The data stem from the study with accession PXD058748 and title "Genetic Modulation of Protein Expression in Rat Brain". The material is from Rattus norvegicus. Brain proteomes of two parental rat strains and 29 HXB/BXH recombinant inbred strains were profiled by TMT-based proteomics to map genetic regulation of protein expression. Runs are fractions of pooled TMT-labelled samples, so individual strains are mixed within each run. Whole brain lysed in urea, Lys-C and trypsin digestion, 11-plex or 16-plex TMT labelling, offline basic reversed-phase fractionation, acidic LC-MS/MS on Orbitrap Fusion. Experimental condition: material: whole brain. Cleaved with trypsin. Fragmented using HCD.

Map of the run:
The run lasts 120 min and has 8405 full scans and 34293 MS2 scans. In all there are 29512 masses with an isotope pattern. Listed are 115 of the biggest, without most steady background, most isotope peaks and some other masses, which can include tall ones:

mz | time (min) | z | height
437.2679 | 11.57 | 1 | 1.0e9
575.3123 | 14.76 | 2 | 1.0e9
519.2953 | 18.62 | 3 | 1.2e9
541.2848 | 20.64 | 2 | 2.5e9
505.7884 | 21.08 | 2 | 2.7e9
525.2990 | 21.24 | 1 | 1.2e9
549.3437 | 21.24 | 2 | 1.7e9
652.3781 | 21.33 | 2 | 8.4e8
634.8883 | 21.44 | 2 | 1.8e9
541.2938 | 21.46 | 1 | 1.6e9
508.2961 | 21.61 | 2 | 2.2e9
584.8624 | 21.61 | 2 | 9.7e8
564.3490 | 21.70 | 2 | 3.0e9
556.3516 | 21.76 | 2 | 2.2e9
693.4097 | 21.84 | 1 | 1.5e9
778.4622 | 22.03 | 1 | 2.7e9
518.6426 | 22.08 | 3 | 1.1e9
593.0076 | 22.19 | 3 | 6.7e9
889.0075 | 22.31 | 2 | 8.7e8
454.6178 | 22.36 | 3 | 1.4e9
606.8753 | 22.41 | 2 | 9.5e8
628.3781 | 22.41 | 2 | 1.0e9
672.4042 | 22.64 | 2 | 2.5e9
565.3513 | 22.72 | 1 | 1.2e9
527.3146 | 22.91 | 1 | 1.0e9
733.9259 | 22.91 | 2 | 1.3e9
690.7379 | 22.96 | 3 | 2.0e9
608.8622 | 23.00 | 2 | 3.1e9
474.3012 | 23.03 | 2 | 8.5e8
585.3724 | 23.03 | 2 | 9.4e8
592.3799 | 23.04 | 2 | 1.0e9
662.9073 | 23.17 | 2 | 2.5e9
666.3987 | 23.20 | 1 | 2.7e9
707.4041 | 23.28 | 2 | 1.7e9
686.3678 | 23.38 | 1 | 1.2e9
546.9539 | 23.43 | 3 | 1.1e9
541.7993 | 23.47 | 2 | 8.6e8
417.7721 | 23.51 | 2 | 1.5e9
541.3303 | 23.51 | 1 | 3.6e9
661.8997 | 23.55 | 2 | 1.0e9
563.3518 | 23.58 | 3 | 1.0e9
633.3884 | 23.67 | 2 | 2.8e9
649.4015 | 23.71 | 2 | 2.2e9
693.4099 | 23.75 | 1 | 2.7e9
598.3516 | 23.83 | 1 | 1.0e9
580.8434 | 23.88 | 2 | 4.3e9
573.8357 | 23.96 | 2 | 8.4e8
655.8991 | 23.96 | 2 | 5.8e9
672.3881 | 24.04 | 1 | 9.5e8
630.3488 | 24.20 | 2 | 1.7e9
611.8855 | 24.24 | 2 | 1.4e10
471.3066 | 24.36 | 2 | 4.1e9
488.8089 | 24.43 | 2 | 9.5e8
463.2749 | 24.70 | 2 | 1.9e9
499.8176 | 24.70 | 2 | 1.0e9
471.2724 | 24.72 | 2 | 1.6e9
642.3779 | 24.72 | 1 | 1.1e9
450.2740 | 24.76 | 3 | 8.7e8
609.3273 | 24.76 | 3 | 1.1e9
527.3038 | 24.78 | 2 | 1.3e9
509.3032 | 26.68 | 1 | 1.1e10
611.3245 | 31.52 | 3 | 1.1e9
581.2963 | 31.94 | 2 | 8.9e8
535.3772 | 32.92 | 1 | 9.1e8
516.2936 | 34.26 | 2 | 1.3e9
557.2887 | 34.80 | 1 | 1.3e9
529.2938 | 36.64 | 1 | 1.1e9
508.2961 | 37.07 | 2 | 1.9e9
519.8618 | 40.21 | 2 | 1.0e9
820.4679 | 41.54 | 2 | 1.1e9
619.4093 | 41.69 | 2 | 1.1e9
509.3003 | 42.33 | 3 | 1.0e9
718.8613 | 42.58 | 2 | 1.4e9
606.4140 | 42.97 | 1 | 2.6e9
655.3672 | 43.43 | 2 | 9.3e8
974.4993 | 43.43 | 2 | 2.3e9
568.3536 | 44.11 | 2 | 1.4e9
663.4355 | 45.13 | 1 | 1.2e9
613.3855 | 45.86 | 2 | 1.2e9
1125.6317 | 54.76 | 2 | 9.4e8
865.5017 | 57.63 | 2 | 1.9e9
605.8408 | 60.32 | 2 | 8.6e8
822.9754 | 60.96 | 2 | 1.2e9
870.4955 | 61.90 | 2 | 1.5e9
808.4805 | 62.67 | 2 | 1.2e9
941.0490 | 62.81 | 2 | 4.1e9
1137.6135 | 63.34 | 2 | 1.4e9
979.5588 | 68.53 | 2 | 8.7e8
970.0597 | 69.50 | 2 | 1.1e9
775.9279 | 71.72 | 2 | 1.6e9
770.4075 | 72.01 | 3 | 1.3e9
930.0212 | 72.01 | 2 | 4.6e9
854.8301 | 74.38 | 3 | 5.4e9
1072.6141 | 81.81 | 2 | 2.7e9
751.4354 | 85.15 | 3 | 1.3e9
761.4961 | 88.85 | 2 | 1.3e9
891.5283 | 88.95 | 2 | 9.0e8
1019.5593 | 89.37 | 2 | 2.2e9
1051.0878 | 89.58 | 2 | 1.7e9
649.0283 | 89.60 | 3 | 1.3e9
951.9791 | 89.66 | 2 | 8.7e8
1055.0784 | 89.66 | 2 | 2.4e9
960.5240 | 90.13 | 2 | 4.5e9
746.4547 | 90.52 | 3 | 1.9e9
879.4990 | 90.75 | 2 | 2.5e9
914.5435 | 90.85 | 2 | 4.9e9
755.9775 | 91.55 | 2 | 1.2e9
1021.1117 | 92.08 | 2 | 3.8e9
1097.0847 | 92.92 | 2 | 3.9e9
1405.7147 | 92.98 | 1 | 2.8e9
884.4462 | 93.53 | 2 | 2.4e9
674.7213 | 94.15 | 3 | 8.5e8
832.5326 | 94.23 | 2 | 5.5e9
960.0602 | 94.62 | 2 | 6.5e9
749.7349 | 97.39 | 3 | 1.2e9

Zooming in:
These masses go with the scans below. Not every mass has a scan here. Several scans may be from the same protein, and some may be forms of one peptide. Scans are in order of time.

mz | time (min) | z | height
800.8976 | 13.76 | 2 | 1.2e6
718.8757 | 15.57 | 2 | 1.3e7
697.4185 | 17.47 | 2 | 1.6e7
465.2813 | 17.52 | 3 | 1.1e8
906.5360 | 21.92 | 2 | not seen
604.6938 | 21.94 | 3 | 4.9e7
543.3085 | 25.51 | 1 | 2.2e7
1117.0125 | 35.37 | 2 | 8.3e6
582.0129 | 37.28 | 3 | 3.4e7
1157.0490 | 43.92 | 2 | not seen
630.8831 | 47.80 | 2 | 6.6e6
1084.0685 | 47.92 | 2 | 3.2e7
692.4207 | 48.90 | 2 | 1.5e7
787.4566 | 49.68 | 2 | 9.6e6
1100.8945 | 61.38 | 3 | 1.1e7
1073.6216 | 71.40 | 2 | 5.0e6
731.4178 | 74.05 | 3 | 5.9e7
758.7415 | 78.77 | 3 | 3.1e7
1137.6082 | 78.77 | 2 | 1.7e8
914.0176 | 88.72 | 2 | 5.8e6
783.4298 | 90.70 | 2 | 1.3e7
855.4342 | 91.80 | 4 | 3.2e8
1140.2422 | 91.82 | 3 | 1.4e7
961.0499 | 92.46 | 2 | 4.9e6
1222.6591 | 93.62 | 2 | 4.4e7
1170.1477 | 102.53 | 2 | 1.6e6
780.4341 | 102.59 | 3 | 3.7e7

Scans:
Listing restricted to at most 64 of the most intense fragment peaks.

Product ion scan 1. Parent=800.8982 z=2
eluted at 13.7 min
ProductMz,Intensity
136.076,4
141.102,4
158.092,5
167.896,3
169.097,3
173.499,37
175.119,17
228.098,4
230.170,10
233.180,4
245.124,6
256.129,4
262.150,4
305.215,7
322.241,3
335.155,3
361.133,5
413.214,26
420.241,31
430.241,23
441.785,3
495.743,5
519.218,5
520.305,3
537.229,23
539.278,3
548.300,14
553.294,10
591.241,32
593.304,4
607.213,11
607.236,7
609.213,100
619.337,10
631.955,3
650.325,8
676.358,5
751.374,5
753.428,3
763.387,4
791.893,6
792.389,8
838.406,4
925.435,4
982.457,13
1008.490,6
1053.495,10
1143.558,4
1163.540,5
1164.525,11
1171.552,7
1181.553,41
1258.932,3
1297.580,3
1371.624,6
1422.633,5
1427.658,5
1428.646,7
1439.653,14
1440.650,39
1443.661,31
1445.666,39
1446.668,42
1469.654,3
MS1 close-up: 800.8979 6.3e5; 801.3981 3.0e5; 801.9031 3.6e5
First choice: [+304.2071]-DQAGSSTGYPASR, 99%
Source protein: RCR-type E3 ubiquitin transferase (Mycbp2, A0A8I6A2N3)
Annotation:
136.076  imm. Y
158.092  y1-NH3+
175.119  y1+
245.124  y2-NH3+
256.129  int. PAS
262.150  y2+
305.215  cleaved tag
413.214  y4-NH3+
420.241  b1+
430.241  y4+
520.305  a2+
548.300  b2+
593.304  y5+
619.337  b3+
650.325  y6+
676.358  b4+
751.374  y7+
763.387  b5+
791.893  precursor-H2O++
792.389  precursor-NH3++
838.406  y8+
925.435  y9+
982.457  y10+
1008.490  b8+
1053.495  y11+
1143.558  a9+
1163.540  y12-H2O+
1164.525  y12-NH3+
1171.552  b9+
1181.553  y12+

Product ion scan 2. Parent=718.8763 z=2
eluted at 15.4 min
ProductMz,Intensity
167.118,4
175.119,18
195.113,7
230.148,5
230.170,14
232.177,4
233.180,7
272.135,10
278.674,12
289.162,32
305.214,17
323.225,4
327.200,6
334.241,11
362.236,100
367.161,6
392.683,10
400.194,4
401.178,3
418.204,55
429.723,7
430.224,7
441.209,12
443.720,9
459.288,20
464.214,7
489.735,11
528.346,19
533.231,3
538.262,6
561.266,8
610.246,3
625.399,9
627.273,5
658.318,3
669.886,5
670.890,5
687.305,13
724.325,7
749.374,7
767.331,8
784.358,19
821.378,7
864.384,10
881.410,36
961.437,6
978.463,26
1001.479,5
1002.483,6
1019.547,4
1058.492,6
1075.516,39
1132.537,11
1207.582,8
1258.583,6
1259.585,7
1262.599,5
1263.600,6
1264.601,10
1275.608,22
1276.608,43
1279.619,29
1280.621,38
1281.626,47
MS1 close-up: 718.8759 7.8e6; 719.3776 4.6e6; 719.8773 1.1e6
First choice: [+304.2071]-GPPPPPGDENR, 99%
Source protein: Splicing factor 3b, subunit 2 (Predicted), isoform CRA_a (Sf3b2, A6HZ38)
Annotation:
167.118  int. PP-CO
175.119  y1+
195.113  int. PP
272.135  y2-NH3+
289.162  y2+
305.214  cleaved tag
334.241  a1+
362.236  b1+
367.161  int. PPGD
392.683  y7++
400.194  y3-H2O+
401.178  y3-NH3+
418.204  y3+
441.209  y8++
459.288  b2+
464.214  int. PPPGD
489.735  y9++
528.346  a3+
533.231  y4+
538.262  y10++
561.266  int. PPPPGD
610.246  int. PPGDEN
687.305  y6+
767.331  y7-NH3+
784.358  y7+
864.384  y8-NH3+
881.410  y8+
961.437  y9-NH3+
978.463  y9+
1019.547  b8+
1058.492  y10-NH3+
1075.516  y10+

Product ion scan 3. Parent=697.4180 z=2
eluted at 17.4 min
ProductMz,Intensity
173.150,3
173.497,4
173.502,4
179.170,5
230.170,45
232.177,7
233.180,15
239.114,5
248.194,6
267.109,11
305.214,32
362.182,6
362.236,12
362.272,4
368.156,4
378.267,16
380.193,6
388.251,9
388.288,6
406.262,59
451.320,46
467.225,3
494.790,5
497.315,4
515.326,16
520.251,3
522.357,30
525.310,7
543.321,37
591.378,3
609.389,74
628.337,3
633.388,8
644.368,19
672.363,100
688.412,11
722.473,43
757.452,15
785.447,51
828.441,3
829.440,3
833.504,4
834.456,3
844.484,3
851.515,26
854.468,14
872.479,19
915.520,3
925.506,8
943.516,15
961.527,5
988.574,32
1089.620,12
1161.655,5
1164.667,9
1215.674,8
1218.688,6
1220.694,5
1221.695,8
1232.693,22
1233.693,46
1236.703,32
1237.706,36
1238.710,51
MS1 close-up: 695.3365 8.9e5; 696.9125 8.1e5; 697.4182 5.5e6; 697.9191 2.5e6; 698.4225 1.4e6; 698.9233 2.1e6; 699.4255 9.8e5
First choice: [+304.2071]-THEISAK[+304.2071], 98%
Source protein: Heat shock protein 105 kDa (Hsph1, Q66HA8)
Annotation:
239.114  int. HE-CO
267.109  int. HE
305.214  cleaved tag
362.182  int. HEI-H2O
378.267  a1+
380.193  int. HEI
406.262  b1+
451.320  y1+
467.225  int. HEIS
494.790  y6++
515.326  a2+
522.357  y2+
525.310  b2-H2O+
543.321  b2+
591.378  y3-H2O+
609.389  y3+
644.368  a3+
672.363  b3+
688.412  precursor-H2O++
722.473  y4+
757.452  a4+
785.447  b4+
833.504  y5-H2O+
844.484  a5+
851.515  y5+
854.468  b5-H2O+
872.479  b5+
915.520  a6+
925.506  b6-H2O+
943.516  b6+
988.574  y6+

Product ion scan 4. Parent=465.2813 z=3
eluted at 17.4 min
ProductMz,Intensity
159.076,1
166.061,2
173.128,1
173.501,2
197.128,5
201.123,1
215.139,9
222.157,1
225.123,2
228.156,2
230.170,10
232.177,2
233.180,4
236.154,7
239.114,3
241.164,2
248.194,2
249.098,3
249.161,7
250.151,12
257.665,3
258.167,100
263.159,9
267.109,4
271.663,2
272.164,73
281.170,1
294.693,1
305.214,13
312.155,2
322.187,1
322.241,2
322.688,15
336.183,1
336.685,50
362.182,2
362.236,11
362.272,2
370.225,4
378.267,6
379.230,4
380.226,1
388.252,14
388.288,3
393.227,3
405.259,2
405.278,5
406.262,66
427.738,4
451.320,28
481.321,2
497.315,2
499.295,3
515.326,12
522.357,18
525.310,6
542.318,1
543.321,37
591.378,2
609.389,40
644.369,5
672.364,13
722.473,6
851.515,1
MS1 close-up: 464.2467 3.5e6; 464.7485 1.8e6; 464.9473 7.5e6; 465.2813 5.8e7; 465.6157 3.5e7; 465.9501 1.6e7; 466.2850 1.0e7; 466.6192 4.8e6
Same neutral mass as scan 3, at another charge and at about the same time. Recurring here: scan 3's b1+, b2+, b3+, y1+, y2+, y3+, y4+ and y5+.
First choice: [+304.2071]-THEISAK[+304.2071], 99%
Source protein: Heat shock protein 105 kDa (Hsph1, Q66HA8)
Annotation:
159.076  int. SA
173.128  int. IS-CO
201.123  int. IS
239.114  int. HE-CO
249.098  int. HE-H2O
263.159  b2-H2O++
267.109  int. HE
272.164  b2++
305.214  cleaved tag
336.685  b3++
378.267  a1+
393.227  b4++
406.262  b1+
427.738  b5-H2O++
451.320  y1+
515.326  a2+
522.357  y2+
525.310  b2-H2O+
543.321  b2+
591.378  y3-H2O+
609.389  y3+
644.369  a3+
672.364  b3+
722.473  y4+
851.515  y5+

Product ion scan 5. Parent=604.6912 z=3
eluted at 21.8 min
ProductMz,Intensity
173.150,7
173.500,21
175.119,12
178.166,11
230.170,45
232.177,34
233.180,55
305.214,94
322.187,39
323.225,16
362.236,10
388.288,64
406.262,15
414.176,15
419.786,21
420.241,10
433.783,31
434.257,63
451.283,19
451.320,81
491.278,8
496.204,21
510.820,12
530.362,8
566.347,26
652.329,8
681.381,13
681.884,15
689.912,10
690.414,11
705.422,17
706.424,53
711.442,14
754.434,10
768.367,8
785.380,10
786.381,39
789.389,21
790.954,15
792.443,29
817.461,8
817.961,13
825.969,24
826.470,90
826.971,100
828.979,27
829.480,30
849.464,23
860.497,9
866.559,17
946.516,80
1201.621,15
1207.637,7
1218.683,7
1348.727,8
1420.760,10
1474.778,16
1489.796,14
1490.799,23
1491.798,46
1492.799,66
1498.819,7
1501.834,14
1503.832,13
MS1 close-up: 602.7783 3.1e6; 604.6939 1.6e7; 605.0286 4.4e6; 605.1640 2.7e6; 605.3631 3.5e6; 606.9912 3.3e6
First choice: [+304.2071]-EK[+304.2071]PGPEDK[+304.2071], 99%
Source protein: Folate receptor 1 (Adult), isoform CRA_b (Folr1, A6I6X2)
Annotation:
305.214  cleaved tag
406.262  a1+
433.783  b2++
434.257  b1+
451.320  y1+
496.204  int. PGPED
510.820  b4++
566.347  y2+
681.381  b7++
681.884  b7++ 13C
689.912  y7++
690.414  y7++ 13C
792.443  y4+
849.464  y5+
866.559  b2+
946.516  y6+

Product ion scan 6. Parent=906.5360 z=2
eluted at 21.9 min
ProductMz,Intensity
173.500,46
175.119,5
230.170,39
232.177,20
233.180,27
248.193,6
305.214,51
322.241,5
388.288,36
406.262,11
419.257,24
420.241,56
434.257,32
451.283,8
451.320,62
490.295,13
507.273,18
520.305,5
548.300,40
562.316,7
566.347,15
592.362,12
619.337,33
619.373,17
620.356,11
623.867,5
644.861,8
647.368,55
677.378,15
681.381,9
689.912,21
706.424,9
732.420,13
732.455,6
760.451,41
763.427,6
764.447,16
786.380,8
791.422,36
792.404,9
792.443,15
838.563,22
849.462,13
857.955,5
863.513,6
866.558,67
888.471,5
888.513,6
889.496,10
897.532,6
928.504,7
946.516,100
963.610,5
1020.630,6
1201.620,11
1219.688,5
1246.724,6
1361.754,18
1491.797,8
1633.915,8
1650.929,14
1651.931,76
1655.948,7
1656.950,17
Same neutral mass as scan 5, at another charge and at about the same time. The peaks in common include scan 5's b2+, b7++, y1+, y2+, y4+, y5+, y6+ and y7++.
First choice: [+304.2071]-EK[+304.2071]PGPEDK[+304.2071], 98%
Source protein: Folate receptor 1 (Adult), isoform CRA_b (Folr1, A6I6X2)
Annotation:
305.214  cleaved tag
406.262  a1+
434.257  b1+
451.320  y1+
566.347  y2+
623.867  b6++
677.378  y3-H2O+
681.381  b7++
689.912  y7++
792.443  y4+
838.563  a2+
849.462  y5+
866.558  b2+
897.532  precursor-H2O++
928.504  y6-H2O+
946.516  y6+
963.610  b3+
1020.630  b4+
1246.724  b6+
1361.754  b7+

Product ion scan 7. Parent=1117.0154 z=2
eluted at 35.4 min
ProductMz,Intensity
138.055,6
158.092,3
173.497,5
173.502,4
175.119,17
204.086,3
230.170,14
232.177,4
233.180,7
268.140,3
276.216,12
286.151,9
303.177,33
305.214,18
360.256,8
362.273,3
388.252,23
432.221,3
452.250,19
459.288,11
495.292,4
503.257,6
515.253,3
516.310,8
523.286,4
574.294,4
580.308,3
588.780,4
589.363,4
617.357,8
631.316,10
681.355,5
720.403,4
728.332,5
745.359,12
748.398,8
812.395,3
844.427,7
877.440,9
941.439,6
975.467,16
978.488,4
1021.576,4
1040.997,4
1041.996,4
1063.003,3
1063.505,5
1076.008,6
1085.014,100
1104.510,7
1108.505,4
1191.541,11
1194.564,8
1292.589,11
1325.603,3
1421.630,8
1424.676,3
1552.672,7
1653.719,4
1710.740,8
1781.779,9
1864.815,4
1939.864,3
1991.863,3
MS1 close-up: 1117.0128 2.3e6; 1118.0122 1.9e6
First choice: [+304.2071]-M[+15.9949]AGTMETSEMVNGAAEQR, 99%
Source protein: Spectrin beta chain (Sptbn1, A6JQC5)
Annotation:
158.092  y1-NH3+
175.119  y1+
286.151  y2-NH3+
303.177  y2+
305.214  cleaved tag
432.221  y3+
452.250  b1+
459.288  b2-CH4SO+
495.292  a2+
503.257  y4+
516.310  b3-CH4SO+
523.286  b2+
574.294  y5+
580.308  b3+
617.357  b4-CH4SO+
631.316  y6+
681.355  b4+
728.332  y7-NH3+
745.359  y7+
748.398  b5-CH4SO+
812.395  b5+
844.427  y8+
877.440  b6-CH4SO+
941.439  b6+
975.467  y9+
978.488  b7-CH4SO+
1085.014  precursor-CH4SO++
1104.510  y10+
1108.505  precursor-NH3++
1191.541  y11+
1194.564  b9-CH4SO+
1292.589  y12+
1325.603  b10-CH4SO+
1421.630  y13+
1424.676  b11-CH4SO+
1552.672  y14+
1653.719  y15+
1710.740  y16+
1781.779  y17+

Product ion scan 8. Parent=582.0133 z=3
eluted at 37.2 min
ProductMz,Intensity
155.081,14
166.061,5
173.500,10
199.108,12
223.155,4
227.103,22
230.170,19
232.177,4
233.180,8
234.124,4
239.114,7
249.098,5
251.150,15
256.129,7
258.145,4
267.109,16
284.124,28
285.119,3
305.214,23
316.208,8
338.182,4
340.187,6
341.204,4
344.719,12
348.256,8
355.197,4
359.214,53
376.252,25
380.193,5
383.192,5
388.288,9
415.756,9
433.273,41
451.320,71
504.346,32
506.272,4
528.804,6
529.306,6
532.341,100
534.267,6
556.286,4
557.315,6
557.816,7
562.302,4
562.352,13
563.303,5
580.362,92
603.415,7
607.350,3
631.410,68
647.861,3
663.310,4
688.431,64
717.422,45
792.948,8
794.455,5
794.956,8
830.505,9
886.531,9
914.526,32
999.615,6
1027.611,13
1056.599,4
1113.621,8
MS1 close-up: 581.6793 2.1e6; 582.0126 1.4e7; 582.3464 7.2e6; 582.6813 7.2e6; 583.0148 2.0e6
First choice: [+304.2071]-AGVVGPELHEK[+304.2071], 99%
Source protein: Plectin (Plec, P30427)
Annotation:
155.081  int. GP
199.108  int. PE-CO
223.155  int. LH-CO
227.103  int. PE
239.114  int. HE-CO
249.098  int. HE-H2O
251.150  int. LH
267.109  int. HE
284.124  int. GPE
305.214  cleaved tag
340.187  int. PEL
348.256  a1+
359.214  y3++
376.252  b1+
380.193  int. ELH
383.192  int. VGPE
415.756  y4++
433.273  b2+
451.320  y1+
504.346  a3+
528.804  y6++
529.306  y6++ 13C
532.341  b3+
557.315  y7++
557.816  y7++ 13C
562.352  y2-H2O+
580.362  y2+
603.415  a4+
631.410  b4+
688.431  b5+
717.422  y3+
830.505  y4+
886.531  a7+
914.526  b7+
999.615  a8+
1027.611  b8+
1056.599  y6+
1113.621  y7+

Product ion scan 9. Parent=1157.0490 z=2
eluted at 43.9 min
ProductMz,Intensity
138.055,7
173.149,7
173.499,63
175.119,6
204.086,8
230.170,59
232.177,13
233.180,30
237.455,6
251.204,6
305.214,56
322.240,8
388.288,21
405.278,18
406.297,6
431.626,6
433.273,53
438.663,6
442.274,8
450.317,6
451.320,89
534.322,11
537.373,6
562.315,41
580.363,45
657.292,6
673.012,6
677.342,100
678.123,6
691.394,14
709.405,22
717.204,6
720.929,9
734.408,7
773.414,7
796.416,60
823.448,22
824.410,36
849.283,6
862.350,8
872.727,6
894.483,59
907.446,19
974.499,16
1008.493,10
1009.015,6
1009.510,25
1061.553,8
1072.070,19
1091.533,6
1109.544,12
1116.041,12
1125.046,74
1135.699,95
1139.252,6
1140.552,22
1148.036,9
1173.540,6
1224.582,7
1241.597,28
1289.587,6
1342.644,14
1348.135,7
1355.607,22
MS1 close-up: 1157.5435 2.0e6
First choice: [+304.2071]-QEDFM[+15.9949]TTMDANEEK[+304.2071], 99%
Source protein: Spectrin beta chain (Sptbn1, A6JQC5)
Annotation:
305.214  cleaved tag
405.278  a1+
433.273  b1+
451.320  y1+
534.322  a2+
562.315  b2+
580.363  y2+
677.342  b3+
691.394  y3-H2O+
709.405  y3+
796.416  a4+
823.448  y4+
824.410  b4+
894.483  y5+
907.446  b5-CH4SO+
1008.493  b6-CH4SO+
1009.510  y6+
1109.544  b7-CH4SO+
1125.046  precursor-CH4SO++
1140.552  y7+
1148.036  precursor-H2O++
1173.540  b7+
1224.582  y8-NH3+
1241.597  y8+
1342.644  y9+
1355.607  b9-CH4SO+

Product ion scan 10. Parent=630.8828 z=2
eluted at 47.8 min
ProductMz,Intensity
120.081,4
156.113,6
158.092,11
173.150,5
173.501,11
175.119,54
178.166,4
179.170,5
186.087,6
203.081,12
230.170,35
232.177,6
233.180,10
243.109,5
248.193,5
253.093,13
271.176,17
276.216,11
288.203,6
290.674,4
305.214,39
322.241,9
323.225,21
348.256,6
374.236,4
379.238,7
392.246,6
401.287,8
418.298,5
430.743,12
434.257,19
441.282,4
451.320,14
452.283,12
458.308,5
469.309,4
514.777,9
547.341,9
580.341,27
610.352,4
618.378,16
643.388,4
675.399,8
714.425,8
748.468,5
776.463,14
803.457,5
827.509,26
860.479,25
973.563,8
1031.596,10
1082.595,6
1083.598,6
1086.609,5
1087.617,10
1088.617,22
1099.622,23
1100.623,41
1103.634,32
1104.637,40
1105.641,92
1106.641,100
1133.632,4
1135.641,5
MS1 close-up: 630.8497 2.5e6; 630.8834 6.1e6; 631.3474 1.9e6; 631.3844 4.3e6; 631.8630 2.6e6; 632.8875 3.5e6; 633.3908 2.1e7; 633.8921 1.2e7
First choice: [+304.2071]-ELAGQGLLR, 99%
Source protein: Pleckstrin homology-like domain family B member 1 (Phldb1, Q63312)
Annotation:
158.092  y1-NH3+
175.119  y1+
243.109  int. GQG
271.176  y2-NH3+
288.203  y2+
305.214  cleaved tag
401.287  y3+
434.257  b1+
441.282  y4-NH3+
458.308  y4+
547.341  b2+
618.378  b3+
643.388  y6+
675.399  b4+
714.425  y7+
803.457  b5+
827.509  y8+
860.479  b6+
973.563  b7+

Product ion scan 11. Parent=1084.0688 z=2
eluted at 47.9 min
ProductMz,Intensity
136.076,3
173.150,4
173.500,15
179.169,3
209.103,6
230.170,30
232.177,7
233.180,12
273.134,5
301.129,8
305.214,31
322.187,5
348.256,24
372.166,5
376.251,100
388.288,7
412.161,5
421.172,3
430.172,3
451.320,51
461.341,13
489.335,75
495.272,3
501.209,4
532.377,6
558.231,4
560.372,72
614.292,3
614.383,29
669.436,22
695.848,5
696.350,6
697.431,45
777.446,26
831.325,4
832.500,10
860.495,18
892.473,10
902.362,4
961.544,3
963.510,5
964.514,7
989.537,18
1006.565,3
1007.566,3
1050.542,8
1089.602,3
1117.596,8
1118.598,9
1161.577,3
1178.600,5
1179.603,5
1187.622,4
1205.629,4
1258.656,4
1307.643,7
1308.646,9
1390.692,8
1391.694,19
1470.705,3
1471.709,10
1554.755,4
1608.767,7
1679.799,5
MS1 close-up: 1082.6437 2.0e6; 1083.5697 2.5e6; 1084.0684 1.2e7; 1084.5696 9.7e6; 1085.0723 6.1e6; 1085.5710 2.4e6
First choice: [+304.2071]-AIAHYEQSADYYK[+304.2071], 99%
Source protein: Beta-soluble NSF attachment protein (Napb, P85969) (or a close relative)
Annotation:
136.076  imm. Y
209.103  int. AH
273.134  int. HY-CO
301.129  int. HY
305.214  cleaved tag
322.187  int. IAH
348.256  a1+
372.166  int. AHY
376.251  b1+
412.161  int. HYE-H2O
421.172  int. YEQ
430.172  int. HYE
451.320  y1+
461.341  a2+
489.335  b2+
495.272  b6++
501.209  int. AHYE
532.377  a3+
558.231  int. HYEQ
560.372  b3+
614.383  y2+
669.436  a4+
695.848  b10++
696.350  b10++ 13C
697.431  b4+
777.446  y3+
832.500  a5+
860.495  b5+
892.473  y4+
961.544  a6+
963.510  y5+
989.537  b6+
1050.542  y6+
1089.602  a7+
1117.596  b7+
1118.598  b7+ 13C
1161.577  y7-NH3+
1178.600  y7+
1179.603  y7+ 13C
1307.643  y8+
1308.646  y8+ 13C
1390.692  b10+
1470.705  y9+

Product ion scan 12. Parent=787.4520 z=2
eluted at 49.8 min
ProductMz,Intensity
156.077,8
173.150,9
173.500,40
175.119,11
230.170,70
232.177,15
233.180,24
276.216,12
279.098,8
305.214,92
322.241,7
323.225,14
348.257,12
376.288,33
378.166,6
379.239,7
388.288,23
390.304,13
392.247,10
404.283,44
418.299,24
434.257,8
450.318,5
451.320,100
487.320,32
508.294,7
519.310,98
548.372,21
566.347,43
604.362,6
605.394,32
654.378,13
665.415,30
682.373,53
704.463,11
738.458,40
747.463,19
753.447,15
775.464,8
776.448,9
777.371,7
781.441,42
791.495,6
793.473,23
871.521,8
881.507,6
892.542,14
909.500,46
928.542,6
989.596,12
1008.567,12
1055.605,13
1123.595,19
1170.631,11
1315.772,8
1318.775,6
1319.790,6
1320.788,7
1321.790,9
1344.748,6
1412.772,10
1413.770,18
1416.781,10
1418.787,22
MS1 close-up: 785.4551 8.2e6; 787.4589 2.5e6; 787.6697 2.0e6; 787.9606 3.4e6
First choice: [+304.2071]-VDYVQVDK[+304.2071], 90%
Source protein: GRB2-associated-binding protein 2 (Gab2, Q9EQH1)
Annotation:
279.098  int. DY
305.214  cleaved tag
376.288  a1+
378.166  int. DYV
404.283  b1+
451.320  y1+
519.310  b2+
566.347  y2+
654.378  a3+
665.415  y3+
682.373  b3+
753.447  a4+
775.464  y4-H2O+
776.448  y4-NH3+
781.441  b4+
793.473  y4+
881.507  a5+
892.542  y5+
909.500  b5+
1008.567  b6+
1055.605  y6+
1123.595  b7+
1170.631  y7+

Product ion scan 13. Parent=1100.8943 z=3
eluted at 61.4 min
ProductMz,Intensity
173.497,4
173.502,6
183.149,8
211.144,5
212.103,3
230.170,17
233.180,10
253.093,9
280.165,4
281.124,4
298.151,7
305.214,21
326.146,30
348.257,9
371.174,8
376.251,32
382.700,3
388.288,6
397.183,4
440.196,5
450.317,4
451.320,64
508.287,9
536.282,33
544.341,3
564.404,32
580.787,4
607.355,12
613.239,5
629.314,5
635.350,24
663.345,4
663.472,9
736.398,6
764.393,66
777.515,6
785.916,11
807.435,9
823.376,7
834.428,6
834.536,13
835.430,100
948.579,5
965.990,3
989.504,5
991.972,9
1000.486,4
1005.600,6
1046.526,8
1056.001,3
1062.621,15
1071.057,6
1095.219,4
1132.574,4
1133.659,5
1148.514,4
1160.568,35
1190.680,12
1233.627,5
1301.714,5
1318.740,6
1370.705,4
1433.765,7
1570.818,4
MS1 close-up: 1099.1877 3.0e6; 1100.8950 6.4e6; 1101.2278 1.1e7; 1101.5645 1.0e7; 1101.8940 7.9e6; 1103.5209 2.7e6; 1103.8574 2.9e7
First choice: [+304.2071]-AC[+57.0215]VEAPGGNPIC[+57.0215]SLHDQGAGGNGNVLK[+304.2071], 99%
Source protein: Phosphoribosylformylglycinamidine synthase (Pfas, D4AB17)
Annotation:
183.149  int. PI-CO
211.144  int. PI
212.103  int. NP
253.093  int. HD
305.214  cleaved tag
326.146  int. PGGN
348.257  a1+
371.174  int. PIC[+57.0215]
376.251  b1+
451.320  y1+
508.287  a2+
536.282  b2+
564.404  y2+
607.355  a3+
635.350  b3+
663.472  y3+
736.398  a4+
764.393  b4+
777.515  y4+
785.916  y13++
807.435  a5+
834.536  y5+
835.430  b5+
948.579  y6+
965.990  y16++
989.504  b7+
991.972  b16++
1005.600  y7+
1046.526  b8+
1056.001  b17++
1062.621  y8+
1071.057  y18++
1095.219  precursor-NH3+++
1132.574  a9+
1133.659  y9+
1160.568  b9+
1190.680  y10+
1233.627  y22++
1301.714  y11-NH3+
1318.740  y11+
1370.705  b11+
1433.765  y12+
1570.818  y13+

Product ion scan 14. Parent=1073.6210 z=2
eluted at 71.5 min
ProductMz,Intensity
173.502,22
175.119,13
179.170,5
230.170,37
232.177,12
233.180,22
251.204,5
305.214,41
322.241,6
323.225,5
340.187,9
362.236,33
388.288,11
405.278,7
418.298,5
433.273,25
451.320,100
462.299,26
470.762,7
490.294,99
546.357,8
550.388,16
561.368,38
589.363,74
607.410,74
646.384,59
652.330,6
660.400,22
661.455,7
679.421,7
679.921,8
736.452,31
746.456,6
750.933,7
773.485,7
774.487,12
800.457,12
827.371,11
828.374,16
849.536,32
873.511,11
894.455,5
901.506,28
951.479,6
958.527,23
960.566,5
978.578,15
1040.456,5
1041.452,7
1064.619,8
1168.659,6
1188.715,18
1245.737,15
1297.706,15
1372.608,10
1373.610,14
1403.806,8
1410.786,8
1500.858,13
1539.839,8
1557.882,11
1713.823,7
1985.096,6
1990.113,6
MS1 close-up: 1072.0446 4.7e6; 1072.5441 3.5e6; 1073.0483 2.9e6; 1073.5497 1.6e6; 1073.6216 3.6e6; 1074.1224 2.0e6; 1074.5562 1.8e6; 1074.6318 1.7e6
First choice: [+304.2071]-GQVGPGTGPLELEGVK[+304.2071], 99%
Source protein: Vasorin (Vasn, D3ZAE6)
Annotation:
305.214  cleaved tag
340.187  int. PLE
362.236  b1+
451.320  y1+
462.299  a2+
490.294  b2+
550.388  y2+
561.368  a3+
589.363  b3+
607.410  y3+
646.384  b4+
736.452  y4+
750.933  y12++
800.457  b6+
849.536  y5+
873.511  a7+
901.506  b7+
958.527  b8+
960.566  y6-H2O+
978.578  y6+
1064.619  precursor-H2O++
1168.659  b10+
1188.715  y8+
1245.737  y9+
1297.706  b11+
1403.806  y11+
1410.786  b12+
1500.858  y12+
1539.839  b13+
1557.882  y13+

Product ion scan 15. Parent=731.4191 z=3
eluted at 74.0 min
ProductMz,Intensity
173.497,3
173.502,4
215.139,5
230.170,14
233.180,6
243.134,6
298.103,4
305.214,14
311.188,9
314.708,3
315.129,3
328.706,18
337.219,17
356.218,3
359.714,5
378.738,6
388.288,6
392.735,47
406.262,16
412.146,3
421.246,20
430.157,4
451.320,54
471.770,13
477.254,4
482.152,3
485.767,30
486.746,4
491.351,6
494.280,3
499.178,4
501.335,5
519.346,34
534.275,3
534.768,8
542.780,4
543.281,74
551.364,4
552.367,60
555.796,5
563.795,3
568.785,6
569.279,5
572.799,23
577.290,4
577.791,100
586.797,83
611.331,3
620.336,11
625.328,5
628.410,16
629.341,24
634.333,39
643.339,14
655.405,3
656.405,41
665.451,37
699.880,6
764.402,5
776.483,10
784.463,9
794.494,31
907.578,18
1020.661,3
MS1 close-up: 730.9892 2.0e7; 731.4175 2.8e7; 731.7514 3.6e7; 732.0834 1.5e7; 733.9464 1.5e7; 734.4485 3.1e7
First choice: [+304.2071]-TLHQGEDSLLELTK[+304.2071], 99%
Source protein: HECT domain E3 ubiquitin protein ligase 4 (Hectd4, A0A8I5ZZM0)
Annotation:
215.139  int. LT
243.134  int. LE
305.214  cleaved tag
315.129  int. QGE
328.706  b3++
356.218  int. LLE
392.735  b4++
406.262  b1+
421.246  b5++
430.157  int. QGED
451.320  y1+
477.254  b6-NH3++
485.767  b6++
491.351  a2+
501.335  b2-H2O+
519.346  b2+
534.275  b7-H2O++
534.768  b7-NH3++
543.281  b7++
552.367  y2+
577.791  b8-H2O++
586.797  b8++
628.410  a3+
634.333  b9-H2O++
643.339  b9++
656.405  b3+
665.451  y3+
699.880  b10++
764.402  b11++
776.483  y4-H2O+
784.463  b4+
794.494  y4+
907.578  y5+
1020.661  y6+

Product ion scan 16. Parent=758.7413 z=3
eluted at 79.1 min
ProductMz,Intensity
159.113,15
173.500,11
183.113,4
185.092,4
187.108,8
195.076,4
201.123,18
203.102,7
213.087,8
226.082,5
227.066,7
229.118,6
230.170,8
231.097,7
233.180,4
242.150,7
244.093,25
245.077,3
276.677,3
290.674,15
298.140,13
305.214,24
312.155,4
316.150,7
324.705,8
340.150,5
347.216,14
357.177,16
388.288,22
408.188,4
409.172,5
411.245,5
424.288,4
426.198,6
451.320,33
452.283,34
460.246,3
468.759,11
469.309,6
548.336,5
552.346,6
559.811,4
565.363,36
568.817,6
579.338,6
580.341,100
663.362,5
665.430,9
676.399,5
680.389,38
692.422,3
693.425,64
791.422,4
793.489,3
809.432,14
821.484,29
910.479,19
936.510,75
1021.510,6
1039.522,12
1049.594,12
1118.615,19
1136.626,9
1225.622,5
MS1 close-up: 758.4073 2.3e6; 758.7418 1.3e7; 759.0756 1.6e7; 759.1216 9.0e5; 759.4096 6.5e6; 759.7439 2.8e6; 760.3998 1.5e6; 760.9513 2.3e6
First choice: [+304.2071]-FQIQDISVETEDNK[+304.2071], 99%
Source protein: Spectrin beta chain (Sptbn1, A6JQC5)
Annotation:
159.113  int. SV-CO
183.113  int. IS-H2O
187.108  int. SV
201.123  int. IS
203.102  int. ET-CO
213.087  int. ET-H2O
227.066  int. ED-H2O
229.118  int. DI
231.097  int. ET
242.150  int. QI
244.093  int. QD
245.077  int. ED
298.140  int. DIS-H2O
305.214  cleaved tag
316.150  int. DIS
357.177  int. IQD
424.288  a1+
451.320  y1+
452.283  b1+
548.336  y2-NH3+
552.346  a2+
565.363  y2+
580.341  b2+
663.362  y3-NH3+
665.430  a3+
676.399  b3-NH3+
680.389  y3+
693.425  b3+
791.422  y4-H2O+
793.489  a4+
809.432  y4+
821.484  b4+
910.479  y5+
936.510  b5+
1021.510  y6-H2O+
1039.522  y6+
1049.594  b6+
1118.615  b7-H2O+
1136.626  b7+
1225.622  y8+

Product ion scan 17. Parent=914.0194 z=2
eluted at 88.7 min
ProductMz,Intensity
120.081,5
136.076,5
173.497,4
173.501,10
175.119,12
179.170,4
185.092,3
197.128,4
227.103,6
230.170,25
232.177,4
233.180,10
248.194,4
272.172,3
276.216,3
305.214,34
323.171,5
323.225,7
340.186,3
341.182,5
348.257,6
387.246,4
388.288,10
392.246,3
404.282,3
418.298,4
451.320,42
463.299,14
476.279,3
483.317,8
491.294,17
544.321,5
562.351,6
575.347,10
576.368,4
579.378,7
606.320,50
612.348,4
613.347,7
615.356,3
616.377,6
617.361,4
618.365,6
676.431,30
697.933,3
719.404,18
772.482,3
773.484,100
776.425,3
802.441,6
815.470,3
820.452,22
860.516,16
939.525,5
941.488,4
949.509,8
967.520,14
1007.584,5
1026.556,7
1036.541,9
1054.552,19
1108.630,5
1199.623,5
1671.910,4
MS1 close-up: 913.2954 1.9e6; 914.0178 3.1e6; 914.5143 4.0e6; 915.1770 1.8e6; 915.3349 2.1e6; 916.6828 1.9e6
First choice: [+304.2071]-WDLTFSPPQK[+304.2071], 99%
Source protein: Junctophilin (Jph3, D3ZWH2)
Annotation:
120.081  imm. F
185.092  int. SP
305.214  cleaved tag
323.171  int. PPQ
451.320  y1+
463.299  a1+
491.294  b1+
562.351  y2-NH3+
579.378  y2+
606.320  b2+
676.431  y3+
719.404  b3+
773.484  y4+
802.441  b4-H2O+
820.452  b4+
860.516  y5+
939.525  a5+
949.509  b5-H2O+
967.520  b5+
1007.584  y6+
1026.556  a6+
1036.541  b6-H2O+
1054.552  b6+
1108.630  y7+

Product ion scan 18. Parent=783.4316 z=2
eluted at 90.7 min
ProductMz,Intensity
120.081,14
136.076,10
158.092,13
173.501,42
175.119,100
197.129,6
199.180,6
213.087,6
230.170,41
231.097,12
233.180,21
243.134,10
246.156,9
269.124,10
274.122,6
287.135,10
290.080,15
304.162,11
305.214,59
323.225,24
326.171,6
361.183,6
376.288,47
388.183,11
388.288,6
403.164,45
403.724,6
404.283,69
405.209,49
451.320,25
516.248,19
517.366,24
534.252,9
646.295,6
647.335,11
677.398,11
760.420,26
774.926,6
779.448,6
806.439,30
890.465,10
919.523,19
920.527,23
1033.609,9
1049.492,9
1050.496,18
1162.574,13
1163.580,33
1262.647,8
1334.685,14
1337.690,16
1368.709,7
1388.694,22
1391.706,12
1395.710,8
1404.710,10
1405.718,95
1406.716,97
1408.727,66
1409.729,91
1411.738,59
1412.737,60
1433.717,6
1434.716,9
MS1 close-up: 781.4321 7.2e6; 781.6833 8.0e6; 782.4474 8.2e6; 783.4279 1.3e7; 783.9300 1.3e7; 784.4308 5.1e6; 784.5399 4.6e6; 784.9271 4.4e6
First choice: [+304.2071]-VIC[+57.0215]ELLETER, 99%
Source protein: TIAM Rac1 associated GEF 1 (Tiam1, A0ABK0LCY7)
Annotation:
158.092  y1-NH3+
175.119  y1+
287.135  y2-NH3+
304.162  y2+
305.214  cleaved tag
376.288  a1+
388.183  y3-NH3+
403.164  int. IC[+57.0215]E
404.283  b1+
405.209  y3+
516.248  int. IC[+57.0215]EL
517.366  b2+
534.252  y4+
647.335  y5+
677.398  b3+
760.420  y6+
806.439  b4+
919.523  b5+
1049.492  y8+
1162.574  y9+

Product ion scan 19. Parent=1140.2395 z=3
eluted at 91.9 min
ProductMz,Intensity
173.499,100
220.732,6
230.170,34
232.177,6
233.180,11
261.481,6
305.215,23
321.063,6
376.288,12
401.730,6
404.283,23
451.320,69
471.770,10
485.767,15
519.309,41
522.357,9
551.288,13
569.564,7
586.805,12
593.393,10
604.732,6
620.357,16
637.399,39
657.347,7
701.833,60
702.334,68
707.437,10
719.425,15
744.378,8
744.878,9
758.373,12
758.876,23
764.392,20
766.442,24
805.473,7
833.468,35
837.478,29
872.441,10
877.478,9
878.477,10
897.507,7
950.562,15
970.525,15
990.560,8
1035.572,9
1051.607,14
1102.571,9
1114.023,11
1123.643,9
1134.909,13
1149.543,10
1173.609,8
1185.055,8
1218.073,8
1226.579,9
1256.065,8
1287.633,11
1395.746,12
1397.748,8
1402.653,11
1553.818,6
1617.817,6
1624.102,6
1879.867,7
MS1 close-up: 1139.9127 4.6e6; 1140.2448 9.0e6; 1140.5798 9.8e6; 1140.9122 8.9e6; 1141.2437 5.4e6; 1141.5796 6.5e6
First choice: [+304.2071]-VDTVNHMADDLINSGHSDAATIAEWK[+304.2071], 99%
Source protein: Spectrin beta chain (Sptbn1, A6JQC5)
Annotation:
305.215  cleaved tag
376.288  a1+
404.283  b1+
451.320  y1+
485.767  b6++
519.309  b2+
551.288  b7++
586.805  b8++
620.357  b3+
637.399  y2+
701.833  b10++
702.334  b10++ 13C
719.425  b4+
758.373  b11++
766.442  y3+
805.473  a5+
833.468  b5+
837.478  y4+
950.562  y5+
970.525  b6+
1051.607  y6+
1226.579  b21-NH3++
1287.633  b9+
1395.746  y10+
1402.653  b10+

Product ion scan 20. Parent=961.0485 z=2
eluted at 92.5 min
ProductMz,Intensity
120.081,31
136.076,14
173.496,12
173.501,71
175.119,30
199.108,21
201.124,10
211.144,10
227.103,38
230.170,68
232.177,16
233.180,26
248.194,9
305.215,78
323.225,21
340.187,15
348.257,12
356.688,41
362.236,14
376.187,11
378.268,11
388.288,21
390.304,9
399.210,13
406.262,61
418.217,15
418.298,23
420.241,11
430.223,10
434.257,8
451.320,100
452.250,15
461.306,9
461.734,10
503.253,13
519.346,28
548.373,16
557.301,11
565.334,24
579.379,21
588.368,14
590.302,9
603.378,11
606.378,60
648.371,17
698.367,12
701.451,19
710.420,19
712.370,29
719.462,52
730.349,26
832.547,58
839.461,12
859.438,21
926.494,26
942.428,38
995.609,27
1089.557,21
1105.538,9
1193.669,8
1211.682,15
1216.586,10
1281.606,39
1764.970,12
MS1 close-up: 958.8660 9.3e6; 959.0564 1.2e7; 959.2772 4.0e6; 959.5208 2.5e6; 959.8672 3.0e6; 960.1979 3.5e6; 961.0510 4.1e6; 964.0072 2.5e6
First choice: [+304.2071]-TLSLLYSEMQK[+304.2071], 99%
Source protein: Osteoclastogenesis associated transmembrane protein 1 (Ostm1, Q4QQU9)
Annotation:
136.076  imm. Y
305.215  cleaved tag
378.268  a1+
406.262  b1+
451.320  y1+
519.346  b2+
579.379  y2+
588.368  b3-H2O+
606.378  b3+
701.451  b4-H2O+
710.420  y3+
719.462  b4+
832.547  b5+
839.461  y4+
926.494  y5+
995.609  b6+
1089.557  y6+
1193.669  b8-H2O+
1211.682  b8+

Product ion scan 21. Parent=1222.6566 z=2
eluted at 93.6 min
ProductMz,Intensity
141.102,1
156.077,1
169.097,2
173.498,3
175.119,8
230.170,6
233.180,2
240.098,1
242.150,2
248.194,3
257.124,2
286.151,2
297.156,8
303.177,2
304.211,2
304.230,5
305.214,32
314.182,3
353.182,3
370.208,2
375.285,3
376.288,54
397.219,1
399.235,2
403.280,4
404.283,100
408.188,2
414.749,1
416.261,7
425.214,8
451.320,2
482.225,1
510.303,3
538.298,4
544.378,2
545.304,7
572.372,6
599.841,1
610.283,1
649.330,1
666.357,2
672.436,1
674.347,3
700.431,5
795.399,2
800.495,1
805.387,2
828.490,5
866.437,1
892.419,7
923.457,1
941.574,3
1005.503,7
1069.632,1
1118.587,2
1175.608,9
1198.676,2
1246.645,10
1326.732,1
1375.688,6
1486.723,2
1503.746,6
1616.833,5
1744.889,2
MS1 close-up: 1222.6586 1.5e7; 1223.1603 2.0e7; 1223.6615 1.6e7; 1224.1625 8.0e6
First choice: [+304.2071]-VPAQQLQEAGILSMEELQR, 99%
Source protein: Plectin (Plec, P30427)
Annotation:
141.102  int. PA-CO
169.097  int. PA
175.119  y1+
242.150  int. QL
257.124  int. QQ
286.151  y2-NH3+
297.156  int. PAQ
303.177  y2+
305.214  cleaved tag
370.208  int. QQL
376.288  a1+
399.235  y3-NH3+
404.283  b1+
416.261  y3+
425.214  int. PAQQ
538.298  int. PAQQL
544.378  a3+
545.304  y4+
572.372  b3+
666.357  int. PAQQLQ
672.436  a4+
674.347  y5+
700.431  b4+
800.495  a5+
805.387  y6+
828.490  b5+
892.419  y7+
941.574  b6+
1005.503  y8+
1069.632  b7+
1118.587  y9+
1175.608  y10+
1198.676  b8+
1246.645  y11+
1326.732  b10+
1375.688  y12+
1486.723  y13-NH3+
1503.746  y13+
1616.833  y14+
1744.889  y15+

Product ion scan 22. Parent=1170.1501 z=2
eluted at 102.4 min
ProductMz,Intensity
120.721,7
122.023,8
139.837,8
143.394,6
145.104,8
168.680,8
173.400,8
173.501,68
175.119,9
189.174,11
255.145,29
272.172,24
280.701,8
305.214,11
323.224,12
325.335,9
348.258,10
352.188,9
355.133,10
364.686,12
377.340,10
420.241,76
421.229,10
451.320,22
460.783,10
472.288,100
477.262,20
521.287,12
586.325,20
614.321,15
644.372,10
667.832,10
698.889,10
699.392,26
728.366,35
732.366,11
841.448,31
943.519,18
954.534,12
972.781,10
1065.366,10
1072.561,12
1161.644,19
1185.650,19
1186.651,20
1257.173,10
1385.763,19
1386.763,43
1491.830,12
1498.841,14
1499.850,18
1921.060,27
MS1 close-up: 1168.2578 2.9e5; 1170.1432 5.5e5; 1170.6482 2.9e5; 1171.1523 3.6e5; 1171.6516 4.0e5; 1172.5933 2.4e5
First choice: [+304.2071]-DGHNLISLLEVLSGDSLPR, 99%
Source protein: Plectin (Plec, P30427)
Annotation:
175.119  y1+
255.145  y2-NH3+
272.172  y2+
305.214  cleaved tag
420.241  b1+
472.288  y4+
477.262  b2+
586.325  a3+
614.321  b3+
698.889  b10++
728.366  b4+
841.448  b5+
943.519  y9+
954.534  b6+
1072.561  y10+
1161.644  precursor-NH3++
1185.650  y11+
1186.651  y11+ 13C
1385.763  y13+
1498.841  y14+
1499.850  y14+ 13C

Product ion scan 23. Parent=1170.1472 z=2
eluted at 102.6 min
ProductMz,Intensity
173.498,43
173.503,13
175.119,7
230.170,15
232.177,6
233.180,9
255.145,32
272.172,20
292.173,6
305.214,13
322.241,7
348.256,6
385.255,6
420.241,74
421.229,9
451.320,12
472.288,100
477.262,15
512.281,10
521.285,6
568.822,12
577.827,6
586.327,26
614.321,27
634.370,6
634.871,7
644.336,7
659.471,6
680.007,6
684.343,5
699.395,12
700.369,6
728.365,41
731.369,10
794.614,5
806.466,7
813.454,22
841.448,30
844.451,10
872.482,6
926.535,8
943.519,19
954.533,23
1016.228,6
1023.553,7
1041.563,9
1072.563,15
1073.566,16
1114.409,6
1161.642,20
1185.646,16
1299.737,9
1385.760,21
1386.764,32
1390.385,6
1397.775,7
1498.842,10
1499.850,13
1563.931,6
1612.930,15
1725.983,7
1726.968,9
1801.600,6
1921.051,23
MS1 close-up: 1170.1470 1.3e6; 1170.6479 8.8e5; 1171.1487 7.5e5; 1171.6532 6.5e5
Same precursor as scan 22 and at about the same time. The peaks in common include scan 22's y1+, y2+, y4+, y9+, y10+, y11+, y13+ and y14+.
First choice: [+304.2071]-DGHNLISLLEVLSGDSLPR, 99%
Source protein: Plectin (Plec, P30427)
Annotation:
175.119  y1+
255.145  y2-NH3+
272.172  y2+
305.214  cleaved tag
385.255  y3+
420.241  b1+
472.288  y4+
477.262  b2+
586.327  a3+
614.321  b3+
634.370  b9++
634.871  b9++ 13C
644.336  y6+
700.369  a4+
728.365  b4+
731.369  y7+
806.466  y15++
813.454  a5+
841.448  b5+
844.451  y8+
926.535  a6+
943.519  y9+
954.533  b6+
1023.553  b7-H2O+
1041.563  b7+
1072.563  y10+
1073.566  y10+ 13C
1161.642  precursor-NH3++
1185.646  y11+
1385.760  y13+
1386.764  y13+ 13C
1498.842  y14+
1499.850  y14+ 13C
1725.983  y16+

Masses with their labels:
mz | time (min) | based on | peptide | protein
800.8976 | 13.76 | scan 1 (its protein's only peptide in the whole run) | [+304.2071]-DQAGSSTGYPASR | Mycbp2 (rests on one peptide)
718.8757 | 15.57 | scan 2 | [+304.2071]-GPPPPPGDENR | Sf3b2
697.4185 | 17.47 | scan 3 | [+304.2071]-THEISAK[+304.2071] | Hsph1
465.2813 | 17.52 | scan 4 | [+304.2071]-THEISAK[+304.2071] | Hsph1
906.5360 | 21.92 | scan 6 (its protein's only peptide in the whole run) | [+304.2071]-EK[+304.2071]PGPEDK[+304.2071] | Folr1 (rests on one peptide)
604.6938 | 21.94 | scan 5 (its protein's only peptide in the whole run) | [+304.2071]-EK[+304.2071]PGPEDK[+304.2071] | Folr1 (rests on one peptide)
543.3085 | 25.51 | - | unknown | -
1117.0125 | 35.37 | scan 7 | [+304.2071]-M[+15.9949]AGTMETSEMVNGAAEQR | Sptbn1
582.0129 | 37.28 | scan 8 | [+304.2071]-AGVVGPELHEK[+304.2071] | Plec
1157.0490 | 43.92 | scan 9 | [+304.2071]-QEDFM[+15.9949]TTMDANEEK[+304.2071] | Sptbn1
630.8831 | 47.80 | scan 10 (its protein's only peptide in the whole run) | [+304.2071]-ELAGQGLLR | Phldb1 (rests on one peptide)
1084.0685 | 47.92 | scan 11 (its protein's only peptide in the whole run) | [+304.2071]-AIAHYEQSADYYK[+304.2071] | Napb (or a close relative) (rests on one peptide)
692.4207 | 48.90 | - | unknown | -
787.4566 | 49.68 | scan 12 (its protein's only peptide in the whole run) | [+304.2071]-VDYVQVDK[+304.2071] | Gab2 (rests on one peptide)
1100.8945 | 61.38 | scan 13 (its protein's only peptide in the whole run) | [+304.2071]-AC[+57.0215]VEAPGGNPIC[+57.0215]SLHDQGAGGNGNVLK[+304.2071] | Pfas (rests on one peptide)
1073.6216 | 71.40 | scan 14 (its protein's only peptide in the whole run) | [+304.2071]-GQVGPGTGPLELEGVK[+304.2071] | Vasn (rests on one peptide)
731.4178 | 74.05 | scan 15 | [+304.2071]-TLHQGEDSLLELTK[+304.2071] | Hectd4
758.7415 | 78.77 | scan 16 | [+304.2071]-FQIQDISVETEDNK[+304.2071] | Sptbn1
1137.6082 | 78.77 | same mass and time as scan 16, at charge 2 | [+304.2071]-FQIQDISVETEDNK[+304.2071] | Sptbn1
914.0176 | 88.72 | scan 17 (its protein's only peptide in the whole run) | [+304.2071]-WDLTFSPPQK[+304.2071] | Jph3 (rests on one peptide)
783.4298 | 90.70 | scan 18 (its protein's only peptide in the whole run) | [+304.2071]-VIC[+57.0215]ELLETER | Tiam1 (rests on one peptide)
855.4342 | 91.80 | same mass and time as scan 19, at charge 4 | [+304.2071]-VDTVNHMADDLINSGHSDAATIAEWK[+304.2071] | Sptbn1
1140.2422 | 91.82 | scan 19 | [+304.2071]-VDTVNHMADDLINSGHSDAATIAEWK[+304.2071] | Sptbn1
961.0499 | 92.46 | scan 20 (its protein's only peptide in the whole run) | [+304.2071]-TLSLLYSEMQK[+304.2071] | Ostm1 (rests on one peptide)
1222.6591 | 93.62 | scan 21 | [+304.2071]-VPAQQLQEAGILSMEELQR | Plec
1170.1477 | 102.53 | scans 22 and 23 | [+304.2071]-DGHNLISLLEVLSGDSLPR | Plec
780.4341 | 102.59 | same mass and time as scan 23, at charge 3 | [+304.2071]-DGHNLISLLEVLSGDSLPR | Plec

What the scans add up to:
- Scans 7, 9, 16 and 19: 4 peptides of Spectrin beta chain (Sptbn1, A6JQC5). These scans cover residues 157-170, 1211-1224, 1755-1780 and 2140-2157 of its 2363 residues.
- Scans 8, 21, 22 and 23: 3 peptides of Plectin (Plec, P30427). These scans cover residues 215-233, 2793-2811 and 3555-3565 of its 4687 residues.